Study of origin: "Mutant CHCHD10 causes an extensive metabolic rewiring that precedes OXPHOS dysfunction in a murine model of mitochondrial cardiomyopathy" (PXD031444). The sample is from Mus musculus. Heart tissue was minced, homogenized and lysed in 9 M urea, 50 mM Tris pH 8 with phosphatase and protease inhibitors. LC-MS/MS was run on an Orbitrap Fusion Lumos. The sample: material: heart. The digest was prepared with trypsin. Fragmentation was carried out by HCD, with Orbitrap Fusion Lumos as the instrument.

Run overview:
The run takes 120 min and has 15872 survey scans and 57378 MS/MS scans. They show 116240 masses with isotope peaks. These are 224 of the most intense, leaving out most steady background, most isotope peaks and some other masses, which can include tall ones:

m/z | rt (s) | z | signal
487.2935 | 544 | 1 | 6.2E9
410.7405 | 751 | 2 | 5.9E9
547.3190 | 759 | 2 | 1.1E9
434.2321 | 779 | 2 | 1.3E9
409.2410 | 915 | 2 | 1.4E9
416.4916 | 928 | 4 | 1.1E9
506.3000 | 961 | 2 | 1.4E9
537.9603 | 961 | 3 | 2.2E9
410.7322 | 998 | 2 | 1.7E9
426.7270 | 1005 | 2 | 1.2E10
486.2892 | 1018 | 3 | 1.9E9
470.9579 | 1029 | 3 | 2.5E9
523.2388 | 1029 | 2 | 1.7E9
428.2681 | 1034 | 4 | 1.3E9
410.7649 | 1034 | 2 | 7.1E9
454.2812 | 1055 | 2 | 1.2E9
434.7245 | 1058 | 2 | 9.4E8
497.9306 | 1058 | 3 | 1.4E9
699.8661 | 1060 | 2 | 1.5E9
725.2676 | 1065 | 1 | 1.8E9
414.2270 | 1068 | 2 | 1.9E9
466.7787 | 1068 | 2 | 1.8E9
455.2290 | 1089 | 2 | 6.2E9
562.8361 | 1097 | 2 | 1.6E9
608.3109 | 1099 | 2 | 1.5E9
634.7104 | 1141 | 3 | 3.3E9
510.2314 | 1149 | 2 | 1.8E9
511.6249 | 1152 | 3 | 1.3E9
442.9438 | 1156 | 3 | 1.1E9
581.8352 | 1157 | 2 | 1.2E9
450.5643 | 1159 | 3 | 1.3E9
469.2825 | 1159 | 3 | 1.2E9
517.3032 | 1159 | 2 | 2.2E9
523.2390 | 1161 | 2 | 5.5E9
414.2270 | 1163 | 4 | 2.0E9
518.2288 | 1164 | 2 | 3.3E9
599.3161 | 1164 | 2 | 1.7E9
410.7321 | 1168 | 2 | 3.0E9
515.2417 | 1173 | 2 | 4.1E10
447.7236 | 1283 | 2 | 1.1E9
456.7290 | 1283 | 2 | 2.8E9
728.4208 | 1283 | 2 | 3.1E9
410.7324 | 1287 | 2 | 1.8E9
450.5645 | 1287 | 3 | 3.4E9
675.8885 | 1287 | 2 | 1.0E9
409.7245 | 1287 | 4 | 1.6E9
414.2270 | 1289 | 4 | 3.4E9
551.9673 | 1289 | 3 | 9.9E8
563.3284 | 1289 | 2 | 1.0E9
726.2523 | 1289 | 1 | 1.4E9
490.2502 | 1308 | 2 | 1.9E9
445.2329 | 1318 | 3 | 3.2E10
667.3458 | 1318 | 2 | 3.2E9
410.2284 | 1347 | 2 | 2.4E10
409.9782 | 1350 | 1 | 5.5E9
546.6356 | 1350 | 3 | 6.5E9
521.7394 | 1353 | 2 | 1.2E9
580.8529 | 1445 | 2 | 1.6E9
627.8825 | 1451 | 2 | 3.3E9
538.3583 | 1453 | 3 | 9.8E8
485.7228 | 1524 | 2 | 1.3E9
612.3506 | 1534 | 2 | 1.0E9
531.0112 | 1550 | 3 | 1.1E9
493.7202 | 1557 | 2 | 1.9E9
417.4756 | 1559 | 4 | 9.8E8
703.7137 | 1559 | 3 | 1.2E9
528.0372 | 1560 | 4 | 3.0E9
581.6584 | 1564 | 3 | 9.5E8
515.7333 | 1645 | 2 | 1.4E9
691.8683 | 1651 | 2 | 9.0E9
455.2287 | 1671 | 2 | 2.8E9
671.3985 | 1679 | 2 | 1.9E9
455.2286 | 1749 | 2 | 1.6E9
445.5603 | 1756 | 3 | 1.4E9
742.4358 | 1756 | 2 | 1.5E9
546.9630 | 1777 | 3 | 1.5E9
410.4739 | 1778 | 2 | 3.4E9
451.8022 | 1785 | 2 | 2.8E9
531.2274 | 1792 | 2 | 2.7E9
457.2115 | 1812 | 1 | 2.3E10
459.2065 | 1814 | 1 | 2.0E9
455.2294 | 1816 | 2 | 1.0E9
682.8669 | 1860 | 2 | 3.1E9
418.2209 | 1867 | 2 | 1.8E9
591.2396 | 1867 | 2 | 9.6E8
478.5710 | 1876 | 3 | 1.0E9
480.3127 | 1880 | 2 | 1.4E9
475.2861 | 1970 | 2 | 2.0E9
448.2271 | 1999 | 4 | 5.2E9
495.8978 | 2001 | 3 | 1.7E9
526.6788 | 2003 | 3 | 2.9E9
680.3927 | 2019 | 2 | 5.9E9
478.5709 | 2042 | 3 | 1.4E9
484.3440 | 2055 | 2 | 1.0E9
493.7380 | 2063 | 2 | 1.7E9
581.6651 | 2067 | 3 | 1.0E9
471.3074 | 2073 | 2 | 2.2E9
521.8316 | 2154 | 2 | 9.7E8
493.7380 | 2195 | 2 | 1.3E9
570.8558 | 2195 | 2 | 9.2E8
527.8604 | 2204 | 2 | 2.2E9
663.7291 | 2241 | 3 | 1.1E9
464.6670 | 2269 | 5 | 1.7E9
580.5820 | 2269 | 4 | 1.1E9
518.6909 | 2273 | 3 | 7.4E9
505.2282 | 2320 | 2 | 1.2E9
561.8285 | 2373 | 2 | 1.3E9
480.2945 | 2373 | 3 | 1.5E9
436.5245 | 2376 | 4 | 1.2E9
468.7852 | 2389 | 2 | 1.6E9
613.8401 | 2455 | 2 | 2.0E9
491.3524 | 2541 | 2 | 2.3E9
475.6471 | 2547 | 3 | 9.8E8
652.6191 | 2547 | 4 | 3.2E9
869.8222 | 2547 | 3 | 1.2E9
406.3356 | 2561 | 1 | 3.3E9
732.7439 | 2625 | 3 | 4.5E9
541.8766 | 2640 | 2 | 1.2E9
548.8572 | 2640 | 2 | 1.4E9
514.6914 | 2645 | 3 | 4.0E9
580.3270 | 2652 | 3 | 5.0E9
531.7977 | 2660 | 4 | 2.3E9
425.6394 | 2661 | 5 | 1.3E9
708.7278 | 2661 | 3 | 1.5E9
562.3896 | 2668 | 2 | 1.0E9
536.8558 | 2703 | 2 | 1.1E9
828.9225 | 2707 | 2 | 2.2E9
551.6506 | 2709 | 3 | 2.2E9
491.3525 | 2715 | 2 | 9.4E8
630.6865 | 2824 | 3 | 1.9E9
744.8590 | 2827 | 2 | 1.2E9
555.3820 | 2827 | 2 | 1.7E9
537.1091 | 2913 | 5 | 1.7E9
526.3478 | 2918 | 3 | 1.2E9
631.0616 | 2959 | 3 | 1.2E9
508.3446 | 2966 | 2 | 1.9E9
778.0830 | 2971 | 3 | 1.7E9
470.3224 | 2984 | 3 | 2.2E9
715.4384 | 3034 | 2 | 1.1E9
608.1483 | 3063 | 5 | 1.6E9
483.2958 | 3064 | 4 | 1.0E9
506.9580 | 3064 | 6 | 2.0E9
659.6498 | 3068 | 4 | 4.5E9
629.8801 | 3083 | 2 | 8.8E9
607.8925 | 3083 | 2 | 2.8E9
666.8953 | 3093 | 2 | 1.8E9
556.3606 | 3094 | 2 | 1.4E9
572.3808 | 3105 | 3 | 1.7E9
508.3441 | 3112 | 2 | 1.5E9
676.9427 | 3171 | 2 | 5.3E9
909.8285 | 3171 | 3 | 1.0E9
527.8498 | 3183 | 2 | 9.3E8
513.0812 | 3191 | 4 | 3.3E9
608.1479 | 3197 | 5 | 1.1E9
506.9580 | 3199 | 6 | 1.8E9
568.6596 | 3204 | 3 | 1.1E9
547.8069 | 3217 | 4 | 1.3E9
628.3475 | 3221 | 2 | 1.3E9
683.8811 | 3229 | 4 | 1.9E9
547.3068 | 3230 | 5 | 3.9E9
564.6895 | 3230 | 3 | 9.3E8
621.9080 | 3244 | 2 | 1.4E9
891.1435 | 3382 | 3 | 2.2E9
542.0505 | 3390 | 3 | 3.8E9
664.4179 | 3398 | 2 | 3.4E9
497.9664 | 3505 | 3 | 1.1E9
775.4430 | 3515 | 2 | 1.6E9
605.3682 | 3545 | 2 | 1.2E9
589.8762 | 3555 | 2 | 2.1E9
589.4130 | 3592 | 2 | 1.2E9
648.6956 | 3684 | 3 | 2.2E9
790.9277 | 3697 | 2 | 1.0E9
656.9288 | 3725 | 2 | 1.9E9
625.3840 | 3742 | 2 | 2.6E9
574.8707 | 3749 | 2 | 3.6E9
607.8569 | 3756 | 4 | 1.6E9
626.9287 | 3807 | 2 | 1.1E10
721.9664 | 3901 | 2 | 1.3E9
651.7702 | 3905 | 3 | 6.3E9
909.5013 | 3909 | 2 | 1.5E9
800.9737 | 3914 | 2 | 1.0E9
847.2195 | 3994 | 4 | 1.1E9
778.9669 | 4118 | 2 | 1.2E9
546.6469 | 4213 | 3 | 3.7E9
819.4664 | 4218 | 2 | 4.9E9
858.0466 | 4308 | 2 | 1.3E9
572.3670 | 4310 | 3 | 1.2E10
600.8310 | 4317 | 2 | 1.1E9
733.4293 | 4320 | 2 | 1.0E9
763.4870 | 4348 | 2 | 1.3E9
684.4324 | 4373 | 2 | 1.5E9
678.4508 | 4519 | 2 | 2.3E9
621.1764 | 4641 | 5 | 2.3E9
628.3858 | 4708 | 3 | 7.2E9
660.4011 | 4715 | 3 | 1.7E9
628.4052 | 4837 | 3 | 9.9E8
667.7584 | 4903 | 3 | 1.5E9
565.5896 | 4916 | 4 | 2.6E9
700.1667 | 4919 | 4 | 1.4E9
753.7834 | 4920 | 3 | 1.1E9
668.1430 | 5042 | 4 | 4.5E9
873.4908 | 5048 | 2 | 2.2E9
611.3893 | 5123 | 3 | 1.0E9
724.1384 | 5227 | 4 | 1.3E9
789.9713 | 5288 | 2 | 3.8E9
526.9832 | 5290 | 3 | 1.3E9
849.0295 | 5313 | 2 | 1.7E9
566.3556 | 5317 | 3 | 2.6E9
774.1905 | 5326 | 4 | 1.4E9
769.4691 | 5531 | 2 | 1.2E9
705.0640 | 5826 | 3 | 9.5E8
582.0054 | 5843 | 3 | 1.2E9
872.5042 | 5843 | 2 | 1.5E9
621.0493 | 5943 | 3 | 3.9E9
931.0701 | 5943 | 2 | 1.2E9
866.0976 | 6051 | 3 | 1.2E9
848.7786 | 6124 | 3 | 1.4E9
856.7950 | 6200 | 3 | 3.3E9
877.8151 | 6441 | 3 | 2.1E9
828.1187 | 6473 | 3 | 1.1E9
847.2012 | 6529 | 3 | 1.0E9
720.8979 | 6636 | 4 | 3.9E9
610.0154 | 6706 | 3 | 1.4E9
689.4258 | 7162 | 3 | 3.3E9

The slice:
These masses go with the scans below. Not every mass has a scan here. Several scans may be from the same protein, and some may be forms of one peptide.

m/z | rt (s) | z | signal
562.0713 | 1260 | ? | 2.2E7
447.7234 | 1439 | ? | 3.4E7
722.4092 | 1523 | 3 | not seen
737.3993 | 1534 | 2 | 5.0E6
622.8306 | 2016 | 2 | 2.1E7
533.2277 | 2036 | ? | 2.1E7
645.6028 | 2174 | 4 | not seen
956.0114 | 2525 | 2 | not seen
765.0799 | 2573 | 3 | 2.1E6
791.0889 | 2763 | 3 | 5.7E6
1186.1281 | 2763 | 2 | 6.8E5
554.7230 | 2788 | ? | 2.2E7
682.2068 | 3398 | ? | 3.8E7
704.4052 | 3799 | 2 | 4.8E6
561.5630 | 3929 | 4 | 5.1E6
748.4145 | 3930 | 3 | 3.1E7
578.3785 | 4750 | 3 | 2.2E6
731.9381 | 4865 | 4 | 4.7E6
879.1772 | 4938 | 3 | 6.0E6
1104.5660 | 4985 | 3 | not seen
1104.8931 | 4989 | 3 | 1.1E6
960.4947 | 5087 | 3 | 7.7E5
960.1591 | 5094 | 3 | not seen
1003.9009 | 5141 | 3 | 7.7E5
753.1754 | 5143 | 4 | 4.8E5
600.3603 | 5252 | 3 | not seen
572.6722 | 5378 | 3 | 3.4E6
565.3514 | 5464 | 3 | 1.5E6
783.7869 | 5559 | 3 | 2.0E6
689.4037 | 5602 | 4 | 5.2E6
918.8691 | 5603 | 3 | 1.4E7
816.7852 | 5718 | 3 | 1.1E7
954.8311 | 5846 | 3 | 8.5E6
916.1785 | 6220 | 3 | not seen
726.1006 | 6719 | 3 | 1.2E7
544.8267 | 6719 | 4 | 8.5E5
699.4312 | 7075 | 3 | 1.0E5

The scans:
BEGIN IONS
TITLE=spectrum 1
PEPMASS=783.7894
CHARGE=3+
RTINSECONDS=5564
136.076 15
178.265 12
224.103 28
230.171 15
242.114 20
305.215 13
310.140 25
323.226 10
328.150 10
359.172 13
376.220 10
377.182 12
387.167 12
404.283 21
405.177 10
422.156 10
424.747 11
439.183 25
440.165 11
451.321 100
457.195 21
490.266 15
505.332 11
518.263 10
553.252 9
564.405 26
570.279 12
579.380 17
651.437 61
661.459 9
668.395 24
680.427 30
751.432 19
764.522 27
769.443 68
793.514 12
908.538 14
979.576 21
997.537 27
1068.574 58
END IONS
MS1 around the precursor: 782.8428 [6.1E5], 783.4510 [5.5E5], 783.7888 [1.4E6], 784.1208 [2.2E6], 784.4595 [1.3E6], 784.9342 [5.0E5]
Likeliest peptide: [+304.2071]-VTYTPMAPGSYLISIK[+304.2071]
ID confidence: 99%
From: Filamin-A (Flna, Q8BTM8)
Peaks accounted for: immonium Y at 136.076; int(PGS-H2O) at 224.103; int(PGS) at 242.114; tag ion at 305.215; b1 at 404.283; int(PGSY) at 405.177; y1 at 451.321; b2 at 505.332; int(PGSYL) at 518.263; y2 at 564.405; y3 at 651.437; b3 at 668.395; b4-H2O at 751.432; y4 at 764.522; b4 at 769.443; b6 at 997.537; b7 at 1068.574

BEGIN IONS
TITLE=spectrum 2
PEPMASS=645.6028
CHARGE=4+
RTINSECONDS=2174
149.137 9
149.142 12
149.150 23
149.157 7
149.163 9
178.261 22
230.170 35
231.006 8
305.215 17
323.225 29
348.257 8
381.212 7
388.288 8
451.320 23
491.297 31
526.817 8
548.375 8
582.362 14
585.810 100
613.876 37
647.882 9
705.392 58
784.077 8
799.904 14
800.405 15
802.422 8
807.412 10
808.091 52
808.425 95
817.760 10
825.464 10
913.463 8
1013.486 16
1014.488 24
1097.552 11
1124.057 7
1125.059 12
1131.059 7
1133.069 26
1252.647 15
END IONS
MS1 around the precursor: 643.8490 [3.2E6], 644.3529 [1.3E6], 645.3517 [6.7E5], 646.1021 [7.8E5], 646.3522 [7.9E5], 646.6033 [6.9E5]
Likeliest peptide: [+304.2071]-K[+304.2071]EDALEDTRDSEMK[+304.2071]
ID confidence: 99%
From: Clusterin (Clu, Q06890)
Peaks accounted for: tag ion at 305.215; y1 at 451.320; b3²⁺ at 491.297; b4²⁺ at 526.817; y2 at 582.362; y7²⁺ at 585.810; b6²⁺ at 647.882; b7²⁺ at 705.392; y11²⁺ at 799.904; y11²⁺ 13C at 800.405; y5 at 913.463

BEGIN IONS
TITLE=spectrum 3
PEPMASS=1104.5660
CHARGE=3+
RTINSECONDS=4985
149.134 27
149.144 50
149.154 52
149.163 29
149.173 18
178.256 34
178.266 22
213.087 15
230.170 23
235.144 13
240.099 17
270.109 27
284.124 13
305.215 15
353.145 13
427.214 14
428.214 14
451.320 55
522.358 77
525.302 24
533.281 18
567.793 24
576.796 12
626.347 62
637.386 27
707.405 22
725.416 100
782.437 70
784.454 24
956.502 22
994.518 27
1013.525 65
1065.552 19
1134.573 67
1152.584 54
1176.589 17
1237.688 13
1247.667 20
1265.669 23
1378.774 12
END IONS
Likeliest peptide: [+304.2071]-GYTVGPDASIILGQEQDSYGGDFDAK[+304.2071]
ID confidence: 90%
From: C-reactive protein (Crp, P14847)
Peaks accounted for: int(PD) at 213.087; int(GPD) at 270.109; int(PDA) at 284.124; tag ion at 305.215; int(LGQE) at 428.214; y1 at 451.320; y2 at 522.358; b2 at 525.302; b3 at 626.347; y3 at 637.386; b4-H2O at 707.405; b4 at 725.416; b5 at 782.437; y4 at 784.454; y6 at 956.502; b7 at 994.518; y7 at 1013.525; b8 at 1065.552; b9-H2O at 1134.573; b9 at 1152.584; y8 at 1176.589; b10-H2O at 1247.667; b10 at 1265.669

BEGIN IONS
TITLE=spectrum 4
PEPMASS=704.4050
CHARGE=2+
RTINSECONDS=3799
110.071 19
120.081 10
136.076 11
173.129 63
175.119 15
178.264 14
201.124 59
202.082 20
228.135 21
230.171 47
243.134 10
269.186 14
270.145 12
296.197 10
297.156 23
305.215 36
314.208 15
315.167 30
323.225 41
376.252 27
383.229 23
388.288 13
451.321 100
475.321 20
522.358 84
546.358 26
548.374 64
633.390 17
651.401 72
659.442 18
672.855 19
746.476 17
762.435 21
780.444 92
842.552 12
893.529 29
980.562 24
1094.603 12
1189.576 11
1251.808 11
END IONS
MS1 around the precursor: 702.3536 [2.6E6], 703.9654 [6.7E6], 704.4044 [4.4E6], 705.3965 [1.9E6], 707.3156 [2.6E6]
Likeliest peptide: SLLNSLEEAK[+304.2071]
ID confidence: 99%
From: Clusterin (Clu, Q06890)
Peaks accounted for: a2 at 173.129; b2 at 201.124; int(NS) at 202.082; int(LN) at 228.135; int(LE) at 243.134; b3-H2O at 296.197; int(LNS-H2O) at 297.156; tag ion at 305.215; b3 at 314.208; int(LNS) at 315.167; y1 at 451.321; y2 at 522.358; y3-H2O at 633.390; y3 at 651.401; y4-H2O at 762.435; y4 at 780.444; y5 at 893.529; y6 at 980.562; y7 at 1094.603

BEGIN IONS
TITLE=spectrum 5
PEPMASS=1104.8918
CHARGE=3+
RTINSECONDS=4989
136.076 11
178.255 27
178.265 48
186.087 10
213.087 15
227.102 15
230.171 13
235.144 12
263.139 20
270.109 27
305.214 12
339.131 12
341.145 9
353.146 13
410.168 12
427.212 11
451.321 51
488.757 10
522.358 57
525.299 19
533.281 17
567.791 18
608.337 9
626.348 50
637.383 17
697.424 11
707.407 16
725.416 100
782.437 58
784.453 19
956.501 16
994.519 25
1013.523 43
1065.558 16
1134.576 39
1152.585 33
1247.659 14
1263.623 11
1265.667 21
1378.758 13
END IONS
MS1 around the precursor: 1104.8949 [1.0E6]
Likeliest peptide: [+304.2071]-GYTVGPDASIILGQEQDSYGGDFDAK[+304.2071] as its M+1 isotope
ID confidence: 95%
From: C-reactive protein (Crp, P14847)
Peaks accounted for: immonium Y at 136.076; int(GQ) at 186.087; int(PD) at 213.087; int(GPD) at 270.109; tag ion at 305.214; int(GPDA) at 341.145; y1 at 451.321; y2 at 522.358; b2 at 525.299; b3-H2O at 608.337; b3 at 626.348; y3 at 637.383; a4 at 697.424; b4-H2O at 707.407; b4 at 725.416; b5 at 782.437; y4 at 784.453; y6 at 956.501; b7 at 994.519; y7 at 1013.523; b8 at 1065.558; b9-H2O at 1134.576; b9 at 1152.585; b10-H2O at 1247.659; y9 at 1263.623; b10 at 1265.667; b11 at 1378.758

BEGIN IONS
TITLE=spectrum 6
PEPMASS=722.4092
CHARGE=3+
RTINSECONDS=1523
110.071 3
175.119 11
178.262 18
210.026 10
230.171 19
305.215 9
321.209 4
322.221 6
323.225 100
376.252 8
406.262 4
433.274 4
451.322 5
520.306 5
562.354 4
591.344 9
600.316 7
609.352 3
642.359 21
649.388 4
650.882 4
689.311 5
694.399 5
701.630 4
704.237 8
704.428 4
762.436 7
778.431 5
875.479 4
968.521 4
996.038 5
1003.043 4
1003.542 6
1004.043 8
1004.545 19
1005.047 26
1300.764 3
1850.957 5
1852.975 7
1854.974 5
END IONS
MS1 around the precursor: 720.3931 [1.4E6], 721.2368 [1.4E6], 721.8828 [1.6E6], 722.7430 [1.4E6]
Likeliest peptide: [+42.0106]-SK[+304.2071]SESPK[+304.2071]EPEQLR
ID confidence: 99%
From: Heterogeneous nuclear ribonucleoprotein A1 (Hnrnpa1, P49312)
Peaks accounted for: y1 at 175.119; tag ion at 305.215; b2 at 562.354; y5 at 642.359; b3 at 649.388; y8²⁺ at 650.882; y9²⁺ at 694.399; b8²⁺ at 762.436; b4 at 778.431; b10²⁺ at 875.479; y8 at 1300.764

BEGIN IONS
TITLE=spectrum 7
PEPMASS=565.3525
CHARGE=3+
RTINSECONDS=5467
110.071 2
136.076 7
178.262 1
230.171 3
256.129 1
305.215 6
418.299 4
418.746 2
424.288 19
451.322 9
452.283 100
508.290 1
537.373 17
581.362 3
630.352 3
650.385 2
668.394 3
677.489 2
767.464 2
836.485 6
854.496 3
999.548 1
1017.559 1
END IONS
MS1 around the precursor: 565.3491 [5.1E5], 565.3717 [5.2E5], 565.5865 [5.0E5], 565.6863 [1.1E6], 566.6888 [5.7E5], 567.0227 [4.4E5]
Likeliest peptide: [+304.2071]-LYSVSYLLK[+304.2071]
ID confidence: 99%
From: Filamin-A (Flna, Q8BTM8)
Peaks accounted for: immonium Y at 136.076; tag ion at 305.215; b1 at 418.299; y1 at 451.322; b2 at 581.362; b3-H2O at 650.385; b3 at 668.394; y3 at 677.489; b4 at 767.464; b5-H2O at 836.485; b5 at 854.496; b6-H2O at 999.548; b6 at 1017.559

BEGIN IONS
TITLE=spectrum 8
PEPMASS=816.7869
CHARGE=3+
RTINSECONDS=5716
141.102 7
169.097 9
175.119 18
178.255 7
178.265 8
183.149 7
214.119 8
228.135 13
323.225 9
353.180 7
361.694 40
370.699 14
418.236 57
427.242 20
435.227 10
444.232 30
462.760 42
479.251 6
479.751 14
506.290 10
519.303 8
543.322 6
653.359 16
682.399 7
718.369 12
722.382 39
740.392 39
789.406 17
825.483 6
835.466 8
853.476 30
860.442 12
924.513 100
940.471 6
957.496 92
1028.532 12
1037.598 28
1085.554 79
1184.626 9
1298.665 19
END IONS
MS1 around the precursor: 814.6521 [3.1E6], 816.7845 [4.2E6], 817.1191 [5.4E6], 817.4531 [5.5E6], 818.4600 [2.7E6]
Likeliest peptide: [+304.2071]-SNFSLAILNVGAPAAGMNAAVR
ID confidence: 99%
From: ATP-dependent 6-phosphofructokinase, liver type (Pfkl, P12382)
Peaks accounted for: int(AP-CO) at 141.102; int(AP) at 169.097; y1 at 175.119; int(NV) at 214.119; int(LN) at 228.135; y10²⁺ at 479.251; b2 at 506.290; b3 at 653.359; y7 at 718.369; b4-H2O at 722.382; b4 at 740.392; y8 at 789.406; a5 at 825.483; b5-H2O at 835.466; b5 at 853.476; y9 at 860.442; b6 at 924.513; y10-NH3 at 940.471; y10 at 957.496; y11 at 1028.532; b7 at 1037.598; y12 at 1085.554; y13 at 1184.626; y14 at 1298.665

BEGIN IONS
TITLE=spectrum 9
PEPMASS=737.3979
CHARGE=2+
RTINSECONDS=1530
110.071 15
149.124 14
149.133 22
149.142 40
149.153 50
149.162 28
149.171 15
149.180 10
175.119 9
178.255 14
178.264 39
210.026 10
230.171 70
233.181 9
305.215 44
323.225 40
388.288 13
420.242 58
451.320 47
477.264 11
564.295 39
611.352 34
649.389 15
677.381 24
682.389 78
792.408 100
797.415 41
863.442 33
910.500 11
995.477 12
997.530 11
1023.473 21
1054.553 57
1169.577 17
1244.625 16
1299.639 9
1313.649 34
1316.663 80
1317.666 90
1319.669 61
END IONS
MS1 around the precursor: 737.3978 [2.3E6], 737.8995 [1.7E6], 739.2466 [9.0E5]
Likeliest peptide: [+304.2071]-DGSIDAC[+57.0215]K[+304.2071]
ID confidence: 99%
From: Complement factor I (Cfi, Q61129)
Peaks accounted for: tag ion at 305.215; b1 at 420.242; y1 at 451.320; b2 at 477.264; b3 at 564.295; y2 at 611.352; a4 at 649.389; b4 at 677.381; y3 at 682.389; b5 at 792.408; y4 at 797.415; b6 at 863.442; y5 at 910.500; a7 at 995.477; y6 at 997.530; b7 at 1023.473; y7 at 1054.553

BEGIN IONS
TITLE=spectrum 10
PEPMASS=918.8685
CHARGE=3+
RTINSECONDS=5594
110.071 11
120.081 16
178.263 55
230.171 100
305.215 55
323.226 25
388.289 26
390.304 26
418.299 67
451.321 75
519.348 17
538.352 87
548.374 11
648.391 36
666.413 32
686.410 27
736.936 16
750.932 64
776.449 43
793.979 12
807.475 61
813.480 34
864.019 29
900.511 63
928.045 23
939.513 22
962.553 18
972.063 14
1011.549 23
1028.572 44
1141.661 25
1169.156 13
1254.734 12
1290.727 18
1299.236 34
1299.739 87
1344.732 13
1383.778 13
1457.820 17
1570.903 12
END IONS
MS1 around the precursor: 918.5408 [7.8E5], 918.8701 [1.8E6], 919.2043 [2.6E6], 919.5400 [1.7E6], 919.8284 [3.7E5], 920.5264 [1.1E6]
Likeliest peptide: [+304.2071]-LTEQYK[+304.2071]ELLQSFQSK[+304.2071]
ID confidence: 99%
From: Clusterin (Clu, Q06890)
Peaks accounted for: immonium F at 120.081; tag ion at 305.215; a1 at 390.304; b1 at 418.299; y1 at 451.321; b2 at 519.348; y2 at 538.352; b3 at 648.391; y3 at 666.413; b6²⁺ at 686.410; b7²⁺ at 750.932; b4 at 776.449; b8²⁺ at 807.475; y4 at 813.480; b9²⁺ at 864.019; y5 at 900.511; b10²⁺ at 928.045; b5 at 939.513; b11-H2O²⁺ at 962.553; y6-NH3 at 1011.549; y6 at 1028.572; y7 at 1141.661; y14²⁺ at 1169.156; y8 at 1254.734; y9 at 1383.778

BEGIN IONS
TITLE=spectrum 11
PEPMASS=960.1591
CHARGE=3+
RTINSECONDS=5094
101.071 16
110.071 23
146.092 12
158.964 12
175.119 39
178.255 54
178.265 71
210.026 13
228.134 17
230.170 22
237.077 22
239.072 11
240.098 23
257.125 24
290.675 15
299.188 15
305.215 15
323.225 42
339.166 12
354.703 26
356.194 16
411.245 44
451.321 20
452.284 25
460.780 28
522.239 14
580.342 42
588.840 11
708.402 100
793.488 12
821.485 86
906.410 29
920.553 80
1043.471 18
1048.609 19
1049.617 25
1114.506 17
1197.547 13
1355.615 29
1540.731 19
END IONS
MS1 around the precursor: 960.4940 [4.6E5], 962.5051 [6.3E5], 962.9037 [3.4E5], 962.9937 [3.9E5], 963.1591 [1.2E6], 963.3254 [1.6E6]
Likeliest peptide: [+304.2071]-FQQLVQQVALGTM[+15.9949]AHC[+57.0215]QNLTDR
ID confidence: 90%
From: Elongation factor Ts, mitochondrial (Tsfm, Q9CZR8)
Peaks accounted for: immonium Q at 101.071; immonium H at 110.071; y1 at 175.119; int(VQ) at 228.134; int(QQ) at 257.125; tag ion at 305.215; int(VQQ) at 356.194; b1 at 452.284; y8²⁺ at 522.239; b2 at 580.342; b3 at 708.402; a4 at 793.488; b4 at 821.485; y7 at 906.410; b5 at 920.553; y8 at 1043.471; b6 at 1048.609; b6 13C at 1049.617; y9 at 1114.506; y10-CH4SO at 1197.547; y12-CH4SO at 1355.615

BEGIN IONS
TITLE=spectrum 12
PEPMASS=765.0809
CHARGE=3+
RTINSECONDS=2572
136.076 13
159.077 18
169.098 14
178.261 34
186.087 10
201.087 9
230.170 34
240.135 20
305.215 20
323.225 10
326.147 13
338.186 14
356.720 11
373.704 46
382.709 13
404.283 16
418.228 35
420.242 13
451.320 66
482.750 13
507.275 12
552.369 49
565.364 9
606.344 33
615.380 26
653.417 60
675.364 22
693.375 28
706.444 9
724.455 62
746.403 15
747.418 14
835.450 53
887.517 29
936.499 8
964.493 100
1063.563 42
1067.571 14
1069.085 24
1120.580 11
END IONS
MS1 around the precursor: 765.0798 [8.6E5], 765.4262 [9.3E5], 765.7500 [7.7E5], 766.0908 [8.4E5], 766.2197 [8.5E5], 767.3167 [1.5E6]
Likeliest peptide: [+304.2071]-DSVSAAEVGTGQYATTK[+304.2071]
ID confidence: 99%
From: Band 4.1-like protein 3 (Epb41l3, Q9WV92)
Peaks accounted for: immonium Y at 136.076; int(SA) at 159.077; int(GQ) at 186.087; int(AE) at 201.087; tag ion at 305.215; b1 at 420.242; y1 at 451.320; b2 at 507.275; y2 at 552.369; b3 at 606.344; y3 at 653.417; b4-H2O at 675.364; b4 at 693.375; y4-H2O at 706.444; y4 at 724.455; b5-H2O at 746.403; b6 at 835.450; y5 at 887.517; a7 at 936.499; b7 at 964.493; b8 at 1063.563; b9 at 1120.580

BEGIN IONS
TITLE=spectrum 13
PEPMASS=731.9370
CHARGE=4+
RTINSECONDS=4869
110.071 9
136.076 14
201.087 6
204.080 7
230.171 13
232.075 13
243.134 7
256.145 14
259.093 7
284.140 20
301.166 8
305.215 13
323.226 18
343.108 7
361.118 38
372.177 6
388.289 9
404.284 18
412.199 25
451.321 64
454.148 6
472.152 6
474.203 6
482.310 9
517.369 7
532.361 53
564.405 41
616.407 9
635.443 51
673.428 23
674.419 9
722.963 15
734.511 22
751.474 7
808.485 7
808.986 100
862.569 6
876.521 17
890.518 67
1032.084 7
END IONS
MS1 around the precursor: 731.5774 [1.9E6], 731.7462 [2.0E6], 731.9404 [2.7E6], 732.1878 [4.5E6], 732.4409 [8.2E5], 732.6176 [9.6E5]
Likeliest peptide: [+304.2071]-VIGGK[+304.2071]PANVGDYPWQVAIK[+304.2071]
ID confidence: 99%
From: Complement factor I (Cfi, Q61129)
Peaks accounted for: immonium Y at 136.076; int(PW-CO) at 256.145; int(PW) at 284.140; tag ion at 305.215; b1 at 404.284; int(PWQ) at 412.199; y1 at 451.321; b2 at 517.369; b5²⁺ at 532.361; y2 at 564.405; b7²⁺ at 616.407; y3 at 635.443; b8²⁺ at 673.428; b9²⁺ at 722.963; y4 at 734.511; b10²⁺ at 751.474; b11²⁺ at 808.986; y5 at 862.569; b12²⁺ at 890.518; b14²⁺ at 1032.084

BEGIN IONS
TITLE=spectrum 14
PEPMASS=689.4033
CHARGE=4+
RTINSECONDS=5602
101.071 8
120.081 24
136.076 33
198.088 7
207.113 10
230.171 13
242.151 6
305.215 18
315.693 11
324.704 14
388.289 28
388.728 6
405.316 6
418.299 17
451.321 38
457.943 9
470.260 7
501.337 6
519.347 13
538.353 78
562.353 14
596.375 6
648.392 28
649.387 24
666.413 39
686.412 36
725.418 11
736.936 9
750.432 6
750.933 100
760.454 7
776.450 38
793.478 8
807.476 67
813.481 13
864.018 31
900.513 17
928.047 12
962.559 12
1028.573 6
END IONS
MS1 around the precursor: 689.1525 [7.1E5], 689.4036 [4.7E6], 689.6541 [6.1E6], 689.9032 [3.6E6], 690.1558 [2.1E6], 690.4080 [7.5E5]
Same neutral mass as scan 10, at another charge and at about the same time. Recurring here: scan 10's b9²⁺, b10²⁺, y1, y2, y3, y4, y5 and y6.
Likeliest peptide: [+304.2071]-LTEQYK[+304.2071]ELLQSFQSK[+304.2071]
ID confidence: 99%
From: Clusterin (Clu, Q06890)
Peaks accounted for: immonium Q at 101.071; immonium F at 120.081; immonium Y at 136.076; int(LQ) at 242.151; tag ion at 305.215; y3-H2O²⁺ at 324.704; b1 at 418.299; y1 at 451.321; b2-H2O at 501.337; b2 at 519.347; y2 at 538.353; int(K[+304.2071]E) at 562.353; int(YK[+304.2071]) at 596.375; b3 at 648.392; y3-NH3 at 649.387; y3 at 666.413; b6²⁺ at 686.412; int(YK[+304.2071]E) at 725.418; b7²⁺ at 750.933; b4 at 776.450; b8²⁺ at 807.476; y4 at 813.481; b9²⁺ at 864.018; y5 at 900.513; b10²⁺ at 928.047; b11-H2O²⁺ at 962.559; y6 at 1028.573

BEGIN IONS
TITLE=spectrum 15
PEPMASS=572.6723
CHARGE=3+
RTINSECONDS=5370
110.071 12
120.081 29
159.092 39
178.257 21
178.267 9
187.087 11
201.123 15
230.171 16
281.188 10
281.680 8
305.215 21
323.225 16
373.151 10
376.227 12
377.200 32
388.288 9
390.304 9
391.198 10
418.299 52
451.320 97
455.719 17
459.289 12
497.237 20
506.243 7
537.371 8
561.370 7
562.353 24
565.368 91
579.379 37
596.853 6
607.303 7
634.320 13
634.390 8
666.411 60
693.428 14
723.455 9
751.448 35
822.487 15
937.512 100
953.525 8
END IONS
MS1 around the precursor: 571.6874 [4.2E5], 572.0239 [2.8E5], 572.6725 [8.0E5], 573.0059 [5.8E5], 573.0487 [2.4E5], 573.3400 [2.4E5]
Likeliest peptide: [+304.2071]-LFWADLSQK[+304.2071]
ID confidence: 99%
From: Very low-density lipoprotein receptor (Vldlr, P98156)
Peaks accounted for: immonium F at 120.081; immonium W at 159.092; int(LS) at 201.123; y2-NH3²⁺ at 281.680; tag ion at 305.215; int(WAD) at 373.151; a1 at 390.304; b1 at 418.299; y1 at 451.320; a2 at 537.371; y2-H2O at 561.370; y2-NH3 at 562.353; b2 at 565.368; y2 at 579.379; y3 at 666.411; a3 at 723.455; b3 at 751.448; b4 at 822.487; b5 at 937.512

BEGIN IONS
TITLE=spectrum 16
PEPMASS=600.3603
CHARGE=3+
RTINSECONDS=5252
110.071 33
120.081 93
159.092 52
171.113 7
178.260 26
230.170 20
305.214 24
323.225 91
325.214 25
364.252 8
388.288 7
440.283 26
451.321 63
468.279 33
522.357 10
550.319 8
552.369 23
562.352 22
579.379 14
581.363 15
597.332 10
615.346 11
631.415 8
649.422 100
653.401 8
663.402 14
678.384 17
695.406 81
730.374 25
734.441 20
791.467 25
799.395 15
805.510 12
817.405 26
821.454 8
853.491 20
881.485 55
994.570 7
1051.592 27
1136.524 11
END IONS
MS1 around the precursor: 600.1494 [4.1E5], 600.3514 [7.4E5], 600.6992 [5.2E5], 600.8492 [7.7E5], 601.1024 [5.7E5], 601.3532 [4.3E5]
Likeliest peptide: [+304.2071]-YLNWIGVPTK[+304.2071]
ID confidence: 99%
From: 6-phosphofructo-2-kinase/fructose-2,6-bisphosphatase 2 (Pfkfb2, P70265)
Peaks accounted for: immonium W at 159.092; int(IG) at 171.113; tag ion at 305.214; y3²⁺ at 325.214; a1 at 440.283; y1 at 451.321; b1 at 468.279; y2 at 552.369; b2 at 581.363; y3-H2O at 631.415; y3 at 649.422; b3-NH3 at 678.384; b3 at 695.406; y5 at 805.510; a4 at 853.491; b4 at 881.485; b5 at 994.570; b6 at 1051.592

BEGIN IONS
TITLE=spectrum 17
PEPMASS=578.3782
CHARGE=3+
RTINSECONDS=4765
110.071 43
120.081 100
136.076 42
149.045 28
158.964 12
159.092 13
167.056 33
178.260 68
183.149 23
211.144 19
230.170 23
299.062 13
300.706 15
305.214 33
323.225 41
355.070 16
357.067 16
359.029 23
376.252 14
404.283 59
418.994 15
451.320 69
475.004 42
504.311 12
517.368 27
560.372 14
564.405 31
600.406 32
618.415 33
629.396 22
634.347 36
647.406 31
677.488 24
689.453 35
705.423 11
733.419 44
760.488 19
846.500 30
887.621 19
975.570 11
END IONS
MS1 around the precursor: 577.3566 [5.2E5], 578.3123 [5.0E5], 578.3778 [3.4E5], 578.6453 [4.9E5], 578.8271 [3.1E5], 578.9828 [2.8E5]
Likeliest peptide: [+304.2071]-QSNVLPIIIK[+304.2071]
ID confidence: 99%
From: Translation initiation factor IF-2, mitochondrial (Mtif2, Q91YJ5)
Peaks accounted for: tag ion at 305.214; y1 at 451.320; y2 at 564.405; b3 at 634.347; y3 at 677.488; a4 at 705.423; b4 at 733.419; b5 at 846.500; y5 at 887.621

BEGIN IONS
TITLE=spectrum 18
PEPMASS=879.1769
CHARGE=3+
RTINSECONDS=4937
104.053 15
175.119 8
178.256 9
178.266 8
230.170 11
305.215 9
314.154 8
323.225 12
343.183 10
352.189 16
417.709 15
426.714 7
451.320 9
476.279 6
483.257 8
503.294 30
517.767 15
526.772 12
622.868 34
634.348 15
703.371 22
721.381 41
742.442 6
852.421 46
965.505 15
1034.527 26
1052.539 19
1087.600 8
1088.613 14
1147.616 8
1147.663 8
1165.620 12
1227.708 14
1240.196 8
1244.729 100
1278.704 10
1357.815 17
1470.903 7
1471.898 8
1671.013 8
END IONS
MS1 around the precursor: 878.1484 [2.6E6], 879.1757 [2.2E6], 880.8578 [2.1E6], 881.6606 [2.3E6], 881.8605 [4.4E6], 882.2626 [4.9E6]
Likeliest peptide: [+304.2071]-GNGTSMISLIIPPK[+304.2071]DQISR
ID confidence: 99%
From: Eukaryotic peptide chain release factor subunit 1 (Etf1, Q8BWY3)
Peaks accounted for: immonium M at 104.053; y1 at 175.119; tag ion at 305.215; b2 at 476.279; y4 at 503.294; y8²⁺ at 622.868; b4 at 634.348; b5-H2O at 703.371; b5 at 721.381; int(PPK[+304.2071]D) at 742.442; b6 at 852.421; b7 at 965.505; b8-H2O at 1034.527; b8 at 1052.539; b9-H2O at 1147.616; b9 at 1165.620; y8-NH3 at 1227.708; y8 at 1244.729; b10 at 1278.704; y9 at 1357.815; y10 at 1470.903; y10 13C at 1471.898; y12 at 1671.013

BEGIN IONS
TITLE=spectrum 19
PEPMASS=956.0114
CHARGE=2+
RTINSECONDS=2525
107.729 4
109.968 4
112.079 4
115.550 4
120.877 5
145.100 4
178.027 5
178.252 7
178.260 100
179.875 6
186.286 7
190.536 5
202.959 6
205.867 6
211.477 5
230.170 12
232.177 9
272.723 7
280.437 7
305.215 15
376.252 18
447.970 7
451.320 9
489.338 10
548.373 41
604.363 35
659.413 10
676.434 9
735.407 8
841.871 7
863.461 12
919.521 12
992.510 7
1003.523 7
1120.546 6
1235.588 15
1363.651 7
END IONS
Likeliest peptide: [+304.2071]-ALDMQEGADQPK[+304.2071]
ID confidence: 99%
From: 6-phosphofructo-2-kinase/fructose-2,6-bisphosphatase 2 (Pfkfb2, P70265)
Peaks accounted for: tag ion at 305.215; b1 at 376.252; y1 at 451.320; b2 at 489.338; y2 at 548.373; b3 at 604.363; y3-NH3 at 659.413; y3 at 676.434; b4 at 735.407; b5 at 863.461; y6 at 919.521; b6 at 992.510; b8 at 1120.546; b9 at 1235.588; b10 at 1363.651

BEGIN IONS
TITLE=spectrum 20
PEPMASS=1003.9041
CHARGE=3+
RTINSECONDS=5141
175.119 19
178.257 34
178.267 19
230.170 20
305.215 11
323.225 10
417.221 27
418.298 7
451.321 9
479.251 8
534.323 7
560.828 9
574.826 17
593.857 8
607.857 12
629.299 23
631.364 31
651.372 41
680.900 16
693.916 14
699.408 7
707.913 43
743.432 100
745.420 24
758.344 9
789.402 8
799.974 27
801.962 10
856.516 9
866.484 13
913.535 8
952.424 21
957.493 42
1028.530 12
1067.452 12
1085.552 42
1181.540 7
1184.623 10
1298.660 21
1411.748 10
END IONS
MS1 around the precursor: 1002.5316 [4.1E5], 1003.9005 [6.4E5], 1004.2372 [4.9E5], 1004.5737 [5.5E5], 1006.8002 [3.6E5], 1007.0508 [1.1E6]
Compared with scan 8, this peptide measures about 561.35 Da heavier. The peaks in common include scan 8's y1, y8, y10, y10²⁺, y11, y12, y13 and y14.
Likeliest peptide: [+304.2071]-EK[+304.2071]SNFSLAILNVGAPAAGMNAAVR
ID confidence: 99%
From: ATP-dependent 6-phosphofructokinase, liver type (Pfkl, P12382)
Peaks accounted for: y1 at 175.119; tag ion at 305.215; y10²⁺ at 479.251; b4²⁺ at 534.323; b5²⁺ at 607.857; b6²⁺ at 651.372; b7²⁺ at 707.913; b8²⁺ at 743.432; y8 at 789.402; b9²⁺ at 799.974; b10²⁺ at 856.516; b11²⁺ at 913.535; y10 at 957.493; y11 at 1028.530; y12 at 1085.552; y13 at 1184.623; y14 at 1298.660; y15 at 1411.748
Likely also present: [+304.2071]-RDVQTPFLVELEVLDGHEPDGGQR, 3+, precursor 1004.19. Ions: y4 at 417.221; y6 at 629.299; y7 at 758.344; y9 at 952.424; y10 at 1067.452

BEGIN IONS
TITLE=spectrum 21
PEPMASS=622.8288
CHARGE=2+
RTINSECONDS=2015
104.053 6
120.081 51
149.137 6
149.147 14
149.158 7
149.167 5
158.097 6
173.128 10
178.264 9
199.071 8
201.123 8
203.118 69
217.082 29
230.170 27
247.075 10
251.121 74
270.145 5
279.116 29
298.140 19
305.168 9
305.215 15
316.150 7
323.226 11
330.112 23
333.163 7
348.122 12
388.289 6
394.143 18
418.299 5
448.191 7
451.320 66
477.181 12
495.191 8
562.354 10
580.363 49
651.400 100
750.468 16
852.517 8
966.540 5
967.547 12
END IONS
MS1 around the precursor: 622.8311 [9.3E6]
Likeliest peptide: FMDTVAEK[+304.2071]
ID confidence: 99%
From: Clusterin (Clu, Q06890)
Peaks accounted for: immonium M at 104.053; immonium F at 120.081; int(TV-CO) at 173.128; int(DT-H2O) at 199.071; int(TV) at 201.123; int(DT) at 217.082; int(MD) at 247.075; a2 at 251.121; b2 at 279.116; int(DTV-H2O) at 298.140; tag ion at 305.215; int(DTV) at 316.150; int(MDT-H2O) at 330.112; int(MDT) at 348.122; b3 at 394.143; y1 at 451.320; b4-H2O at 477.181; b4 at 495.191; y2-H2O at 562.354; y2 at 580.363; y3 at 651.400; y4 at 750.468; y6 at 966.540

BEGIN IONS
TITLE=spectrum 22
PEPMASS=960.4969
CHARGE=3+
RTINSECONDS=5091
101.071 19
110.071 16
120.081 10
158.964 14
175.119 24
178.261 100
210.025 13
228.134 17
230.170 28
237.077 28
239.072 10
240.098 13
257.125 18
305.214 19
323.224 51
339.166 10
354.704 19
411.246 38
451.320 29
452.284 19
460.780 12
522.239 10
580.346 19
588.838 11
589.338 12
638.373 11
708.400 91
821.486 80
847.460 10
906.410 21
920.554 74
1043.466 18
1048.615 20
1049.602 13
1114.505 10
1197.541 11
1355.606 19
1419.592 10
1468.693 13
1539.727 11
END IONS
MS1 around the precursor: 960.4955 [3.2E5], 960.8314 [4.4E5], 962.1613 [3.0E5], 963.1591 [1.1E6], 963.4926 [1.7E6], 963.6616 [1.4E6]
Likeliest peptide: [+304.2071]-FQQLVQQVALGTM[+15.9949]AHC[+57.0215]QNLTDR as its M+1 isotope
ID confidence: 99%
From: Elongation factor Ts, mitochondrial (Tsfm, Q9CZR8)
Peaks accounted for: immonium Q at 101.071; immonium H at 110.071; immonium F at 120.081; y1 at 175.119; int(VQ) at 228.134; int(QQ) at 257.125; tag ion at 305.214; b1 at 452.284; y8²⁺ at 522.239; b2 at 580.346; b3 at 708.400; b4 at 821.486; y7 at 906.410; b5 at 920.554; y8 at 1043.466; b6 at 1048.615; y9 at 1114.505; y10-CH4SO at 1197.541; y12-CH4SO at 1355.606; y13-CH4SO at 1468.693; y14-CH4SO at 1539.727

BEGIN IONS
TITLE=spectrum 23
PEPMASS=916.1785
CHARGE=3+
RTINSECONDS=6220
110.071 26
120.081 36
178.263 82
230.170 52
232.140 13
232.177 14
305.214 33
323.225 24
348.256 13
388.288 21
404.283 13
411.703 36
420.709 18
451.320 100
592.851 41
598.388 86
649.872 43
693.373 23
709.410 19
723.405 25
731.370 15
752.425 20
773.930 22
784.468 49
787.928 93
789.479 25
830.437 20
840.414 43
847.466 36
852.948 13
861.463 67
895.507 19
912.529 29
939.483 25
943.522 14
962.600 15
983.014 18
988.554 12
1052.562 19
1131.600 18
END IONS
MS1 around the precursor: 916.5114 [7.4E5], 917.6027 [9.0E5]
Likeliest peptide: [+304.2071]-GK[+304.2071]FQDNFEFIQWFK[+304.2071]
ID confidence: 99%
From: Microtubule-associated protein RP/EB family member 3 (Mapre3, Q6PER3)
Peaks accounted for: immonium F at 120.081; tag ion at 305.214; y1 at 451.320; b5²⁺ at 592.851; y2 at 598.388; b6²⁺ at 649.872; b7²⁺ at 723.405; y3 at 784.468; b8²⁺ at 787.928; y10-H2O²⁺ at 830.437; b9-NH3²⁺ at 852.948; b9²⁺ at 861.463; y4-NH3 at 895.507; y4 at 912.529

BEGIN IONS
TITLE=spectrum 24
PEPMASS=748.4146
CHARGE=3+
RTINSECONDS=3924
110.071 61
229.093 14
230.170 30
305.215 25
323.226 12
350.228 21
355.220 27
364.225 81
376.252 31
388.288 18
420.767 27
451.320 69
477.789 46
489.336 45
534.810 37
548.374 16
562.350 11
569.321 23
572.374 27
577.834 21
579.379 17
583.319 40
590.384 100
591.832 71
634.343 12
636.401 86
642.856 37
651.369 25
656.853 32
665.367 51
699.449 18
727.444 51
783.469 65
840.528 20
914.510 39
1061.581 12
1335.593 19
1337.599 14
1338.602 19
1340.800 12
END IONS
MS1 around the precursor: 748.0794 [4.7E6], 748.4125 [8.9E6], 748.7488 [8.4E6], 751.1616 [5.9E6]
Likeliest peptide: [+304.2071]-AITHLNNNFMFGQK[+304.2071]
ID confidence: 99%
From: Heterogeneous nuclear ribonucleoprotein L (Hnrnpl, Q8R081)
Peaks accounted for: immonium H at 110.071; int(NN) at 229.093; tag ion at 305.215; b4-H2O²⁺ at 355.220; b4²⁺ at 364.225; b1 at 376.252; b5²⁺ at 420.767; y1 at 451.320; b6²⁺ at 477.789; b2 at 489.336; b7²⁺ at 534.810; y2-NH3 at 562.350; b3-H2O at 572.374; y2 at 579.379; b8-NH3²⁺ at 583.319; b3 at 590.384; b8²⁺ at 591.832; y3 at 636.401; b9-NH3²⁺ at 656.853; b9²⁺ at 665.367; a4 at 699.449; b4 at 727.444; y4 at 783.469; b5 at 840.528; y5 at 914.510; y6 at 1061.581

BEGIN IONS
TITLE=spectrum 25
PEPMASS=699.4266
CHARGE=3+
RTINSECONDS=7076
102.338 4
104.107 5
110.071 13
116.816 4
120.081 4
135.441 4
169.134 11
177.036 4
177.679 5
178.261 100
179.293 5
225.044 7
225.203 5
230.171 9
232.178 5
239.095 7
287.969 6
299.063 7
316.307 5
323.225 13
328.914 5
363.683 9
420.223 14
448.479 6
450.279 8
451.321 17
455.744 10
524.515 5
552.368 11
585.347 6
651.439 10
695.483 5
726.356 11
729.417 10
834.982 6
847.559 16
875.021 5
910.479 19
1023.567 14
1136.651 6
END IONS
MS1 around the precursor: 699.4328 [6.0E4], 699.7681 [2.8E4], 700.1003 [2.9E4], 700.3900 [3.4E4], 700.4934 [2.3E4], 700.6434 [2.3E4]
Likeliest peptide: [+304.2071]-FC[+57.0215]NLALLLPVVTK[+304.2071]
ID confidence: 90%
From: Regulator of microtubule dynamics protein 2 (Rmdn2, Q8BSE0)
Peaks accounted for: immonium F at 120.081; y1 at 451.321; y2 at 552.368; y3 at 651.439; b3 at 726.356; y5 at 847.559; b5 at 910.479; b6 at 1023.567; b7 at 1136.651

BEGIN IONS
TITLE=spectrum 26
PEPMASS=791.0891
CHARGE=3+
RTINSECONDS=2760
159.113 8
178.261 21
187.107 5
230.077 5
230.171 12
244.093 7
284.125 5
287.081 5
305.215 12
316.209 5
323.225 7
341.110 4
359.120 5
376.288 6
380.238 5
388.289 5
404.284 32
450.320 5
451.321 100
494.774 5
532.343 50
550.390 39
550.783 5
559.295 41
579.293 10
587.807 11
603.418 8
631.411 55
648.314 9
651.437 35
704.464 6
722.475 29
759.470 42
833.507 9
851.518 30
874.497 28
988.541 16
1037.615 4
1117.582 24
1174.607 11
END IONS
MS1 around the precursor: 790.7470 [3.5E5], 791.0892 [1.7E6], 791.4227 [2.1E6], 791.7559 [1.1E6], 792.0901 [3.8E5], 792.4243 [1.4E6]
Likeliest peptide: [+304.2071]-VQVQDNEGC[+57.0215]SVEATVK[+304.2071]
ID confidence: 99%
From: Filamin-A (Flna, Q8BTM8)
Peaks accounted for: int(SV-CO) at 159.113; int(SV) at 187.107; int(DN) at 230.077; int(QD) at 244.093; tag ion at 305.215; int(DNE-H2O) at 341.110; int(DNE) at 359.120; a1 at 376.288; b1 at 404.284; y1 at 451.321; b2 at 532.343; y2 at 550.390; a3 at 603.418; b3 at 631.411; y3 at 651.437; y4-H2O at 704.464; y4 at 722.475; b4 at 759.470; y5-H2O at 833.507; y5 at 851.518; b5 at 874.497; b6 at 988.541; y7 at 1037.615; b7 at 1117.582; b8 at 1174.607

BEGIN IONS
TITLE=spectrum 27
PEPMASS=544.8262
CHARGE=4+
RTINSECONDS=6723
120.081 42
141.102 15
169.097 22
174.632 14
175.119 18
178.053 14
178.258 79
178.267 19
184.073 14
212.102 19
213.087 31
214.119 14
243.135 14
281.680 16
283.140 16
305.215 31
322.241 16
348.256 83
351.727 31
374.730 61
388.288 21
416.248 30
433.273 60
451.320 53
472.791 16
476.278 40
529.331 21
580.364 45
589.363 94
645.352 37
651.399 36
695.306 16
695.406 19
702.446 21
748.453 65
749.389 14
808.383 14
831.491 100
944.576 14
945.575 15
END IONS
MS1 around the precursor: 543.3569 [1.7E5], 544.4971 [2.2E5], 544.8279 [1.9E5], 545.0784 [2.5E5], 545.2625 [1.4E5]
Likeliest peptide: [+304.2071]-GNLLELLAAASAPAEK[+304.2071]
ID confidence: 99%
From: von Willebrand factor A domain-containing protein 1 (Vwa1, Q8R2Z5)
Peaks accounted for: int(AP-CO) at 141.102; int(AP) at 169.097; int(AAA) at 214.119; int(LE) at 243.135; y2-H2O²⁺ at 281.680; tag ion at 305.215; y4²⁺ at 374.730; y1 at 451.320; b2 at 476.278; y2 at 580.364; b3 at 589.363; y3 at 651.399; b4 at 702.446; y4 at 748.453; b5 at 831.491; b6 at 944.576; b6 13C at 945.575

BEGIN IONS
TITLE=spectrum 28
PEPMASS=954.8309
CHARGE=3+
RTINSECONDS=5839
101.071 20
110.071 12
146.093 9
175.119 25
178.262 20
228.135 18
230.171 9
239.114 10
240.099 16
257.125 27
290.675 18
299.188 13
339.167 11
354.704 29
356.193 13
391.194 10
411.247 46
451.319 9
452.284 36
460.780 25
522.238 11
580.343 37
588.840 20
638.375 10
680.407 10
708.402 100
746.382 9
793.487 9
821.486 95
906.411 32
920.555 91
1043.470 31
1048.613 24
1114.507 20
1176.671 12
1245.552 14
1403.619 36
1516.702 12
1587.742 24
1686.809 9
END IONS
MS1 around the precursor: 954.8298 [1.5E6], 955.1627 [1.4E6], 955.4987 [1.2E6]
Relative to scan 11, the neutral mass is about 15.98 Da lighter. The peaks in common include scan 11's b4, b5, b6, y1, y7, y8, y8²⁺ and y9.
Likeliest peptide: [+304.2071]-FQQLVQQVALGTMAHC[+57.0215]QNLTDR
ID confidence: 99%
From: Elongation factor Ts, mitochondrial (Tsfm, Q9CZR8)
Peaks accounted for: immonium Q at 101.071; immonium H at 110.071; y1 at 175.119; int(VQ) at 228.135; int(QQ) at 257.125; int(VQQ) at 356.193; y3 at 391.194; b1 at 452.284; y8²⁺ at 522.238; b2 at 580.343; a3 at 680.407; b3 at 708.402; y6 at 746.382; a4 at 793.487; b4 at 821.486; y7 at 906.411; b5 at 920.555; y8 at 1043.470; b6 at 1048.613; y9 at 1114.507; b7 at 1176.671; y10 at 1245.552; y12 at 1403.619; y13 at 1516.702; y14 at 1587.742; y15 at 1686.809

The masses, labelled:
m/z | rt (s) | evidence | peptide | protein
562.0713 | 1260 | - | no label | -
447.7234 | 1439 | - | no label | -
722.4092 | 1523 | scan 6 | [+42.0106]-SK[+304.2071]SESPK[+304.2071]EPEQLR | Hnrnpa1
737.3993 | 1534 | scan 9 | [+304.2071]-DGSIDAC[+57.0215]K[+304.2071] | Cfi
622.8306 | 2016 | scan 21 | FMDTVAEK[+304.2071] | Clu
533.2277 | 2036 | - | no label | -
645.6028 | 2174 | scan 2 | [+304.2071]-K[+304.2071]EDALEDTRDSEMK[+304.2071] | Clu
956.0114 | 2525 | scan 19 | [+304.2071]-ALDMQEGADQPK[+304.2071] | Pfkfb2
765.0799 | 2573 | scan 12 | [+304.2071]-DSVSAAEVGTGQYATTK[+304.2071] | Epb41l3
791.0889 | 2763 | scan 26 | [+304.2071]-VQVQDNEGC[+57.0215]SVEATVK[+304.2071] | Flna
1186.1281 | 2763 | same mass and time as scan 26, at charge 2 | [+304.2071]-VQVQDNEGC[+57.0215]SVEATVK[+304.2071] | Flna
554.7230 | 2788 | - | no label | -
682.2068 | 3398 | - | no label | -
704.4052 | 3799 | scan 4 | SLLNSLEEAK[+304.2071] | Clu
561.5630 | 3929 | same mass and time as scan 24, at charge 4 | [+304.2071]-AITHLNNNFMFGQK[+304.2071] | Hnrnpl
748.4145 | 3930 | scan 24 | [+304.2071]-AITHLNNNFMFGQK[+304.2071] | Hnrnpl
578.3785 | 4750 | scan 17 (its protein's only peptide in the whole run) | [+304.2071]-QSNVLPIIIK[+304.2071] | Mtif2 (rests on one peptide)
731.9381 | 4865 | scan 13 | [+304.2071]-VIGGK[+304.2071]PANVGDYPWQVAIK[+304.2071] | Cfi
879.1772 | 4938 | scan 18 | [+304.2071]-GNGTSMISLIIPPK[+304.2071]DQISR | Etf1
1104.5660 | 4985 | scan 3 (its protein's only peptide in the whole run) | [+304.2071]-GYTVGPDASIILGQEQDSYGGDFDAK[+304.2071] | Crp (rests on one peptide)
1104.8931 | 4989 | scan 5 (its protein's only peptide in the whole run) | [+304.2071]-GYTVGPDASIILGQEQDSYGGDFDAK[+304.2071] as its M+1 isotope | Crp (rests on one peptide)
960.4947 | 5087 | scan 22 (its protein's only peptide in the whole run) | [+304.2071]-FQQLVQQVALGTM[+15.9949]AHC[+57.0215]QNLTDR as its M+1 isotope | Tsfm (rests on one peptide)
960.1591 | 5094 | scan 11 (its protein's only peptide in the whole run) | [+304.2071]-FQQLVQQVALGTM[+15.9949]AHC[+57.0215]QNLTDR | Tsfm (rests on one peptide)
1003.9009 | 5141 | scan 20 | [+304.2071]-EK[+304.2071]SNFSLAILNVGAPAAGMNAAVR | Pfkl
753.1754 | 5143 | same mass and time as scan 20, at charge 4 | [+304.2071]-EK[+304.2071]SNFSLAILNVGAPAAGMNAAVR | Pfkl
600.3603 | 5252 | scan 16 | [+304.2071]-YLNWIGVPTK[+304.2071] | Pfkfb2
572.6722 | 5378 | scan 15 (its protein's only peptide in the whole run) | [+304.2071]-LFWADLSQK[+304.2071] | Vldlr (rests on one peptide)
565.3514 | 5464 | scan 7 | [+304.2071]-LYSVSYLLK[+304.2071] | Flna
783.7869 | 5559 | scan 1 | [+304.2071]-VTYTPMAPGSYLISIK[+304.2071] | Flna
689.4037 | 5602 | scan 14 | [+304.2071]-LTEQYK[+304.2071]ELLQSFQSK[+304.2071] | Clu
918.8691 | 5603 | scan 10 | [+304.2071]-LTEQYK[+304.2071]ELLQSFQSK[+304.2071] | Clu
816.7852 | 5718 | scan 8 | [+304.2071]-SNFSLAILNVGAPAAGMNAAVR | Pfkl
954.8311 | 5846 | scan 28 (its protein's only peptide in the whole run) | [+304.2071]-FQQLVQQVALGTMAHC[+57.0215]QNLTDR | Tsfm (rests on one peptide)
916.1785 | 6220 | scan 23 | [+304.2071]-GK[+304.2071]FQDNFEFIQWFK[+304.2071] | Mapre3
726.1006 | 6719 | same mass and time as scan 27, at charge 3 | [+304.2071]-GNLLELLAAASAPAEK[+304.2071] | Vwa1
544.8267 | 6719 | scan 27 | [+304.2071]-GNLLELLAAASAPAEK[+304.2071] | Vwa1
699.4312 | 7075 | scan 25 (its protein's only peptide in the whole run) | [+304.2071]-FC[+57.0215]NLALLLPVVTK[+304.2071] | Rmdn2 (rests on one peptide)

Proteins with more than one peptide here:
- Scans 1, 7 and 26: 3 peptides of Filamin-A (Flna, Q8BTM8). These scans cover residues 709-724, 2485-2500 and 2613-2621 of its 2647 residues.
- Scans 2, 4, 10, 14 and 21: 4 peptides of Clusterin (Clu, Q06890). These scans cover residues 68-77, 80-93, 336-350 and 429-436 of its 448 residues.
- Scans 8 and 20: 2 peptides of ATP-dependent 6-phosphofructokinase, liver type (Pfkl, P12382). These scans cover residues 396-419 of its 780 residues.
- Scans 9 and 13: 2 peptides of Complement factor I (Cfi, Q61129). These scans cover residues 361-379 and 535-542 of its 603 residues.
- Scans 16 and 19: 2 peptides of 6-phosphofructo-2-kinase/fructose-2,6-bisphosphatase 2 (Pfkfb2, P70265). These scans cover residues 64-73 and 500-511 of its 519 residues.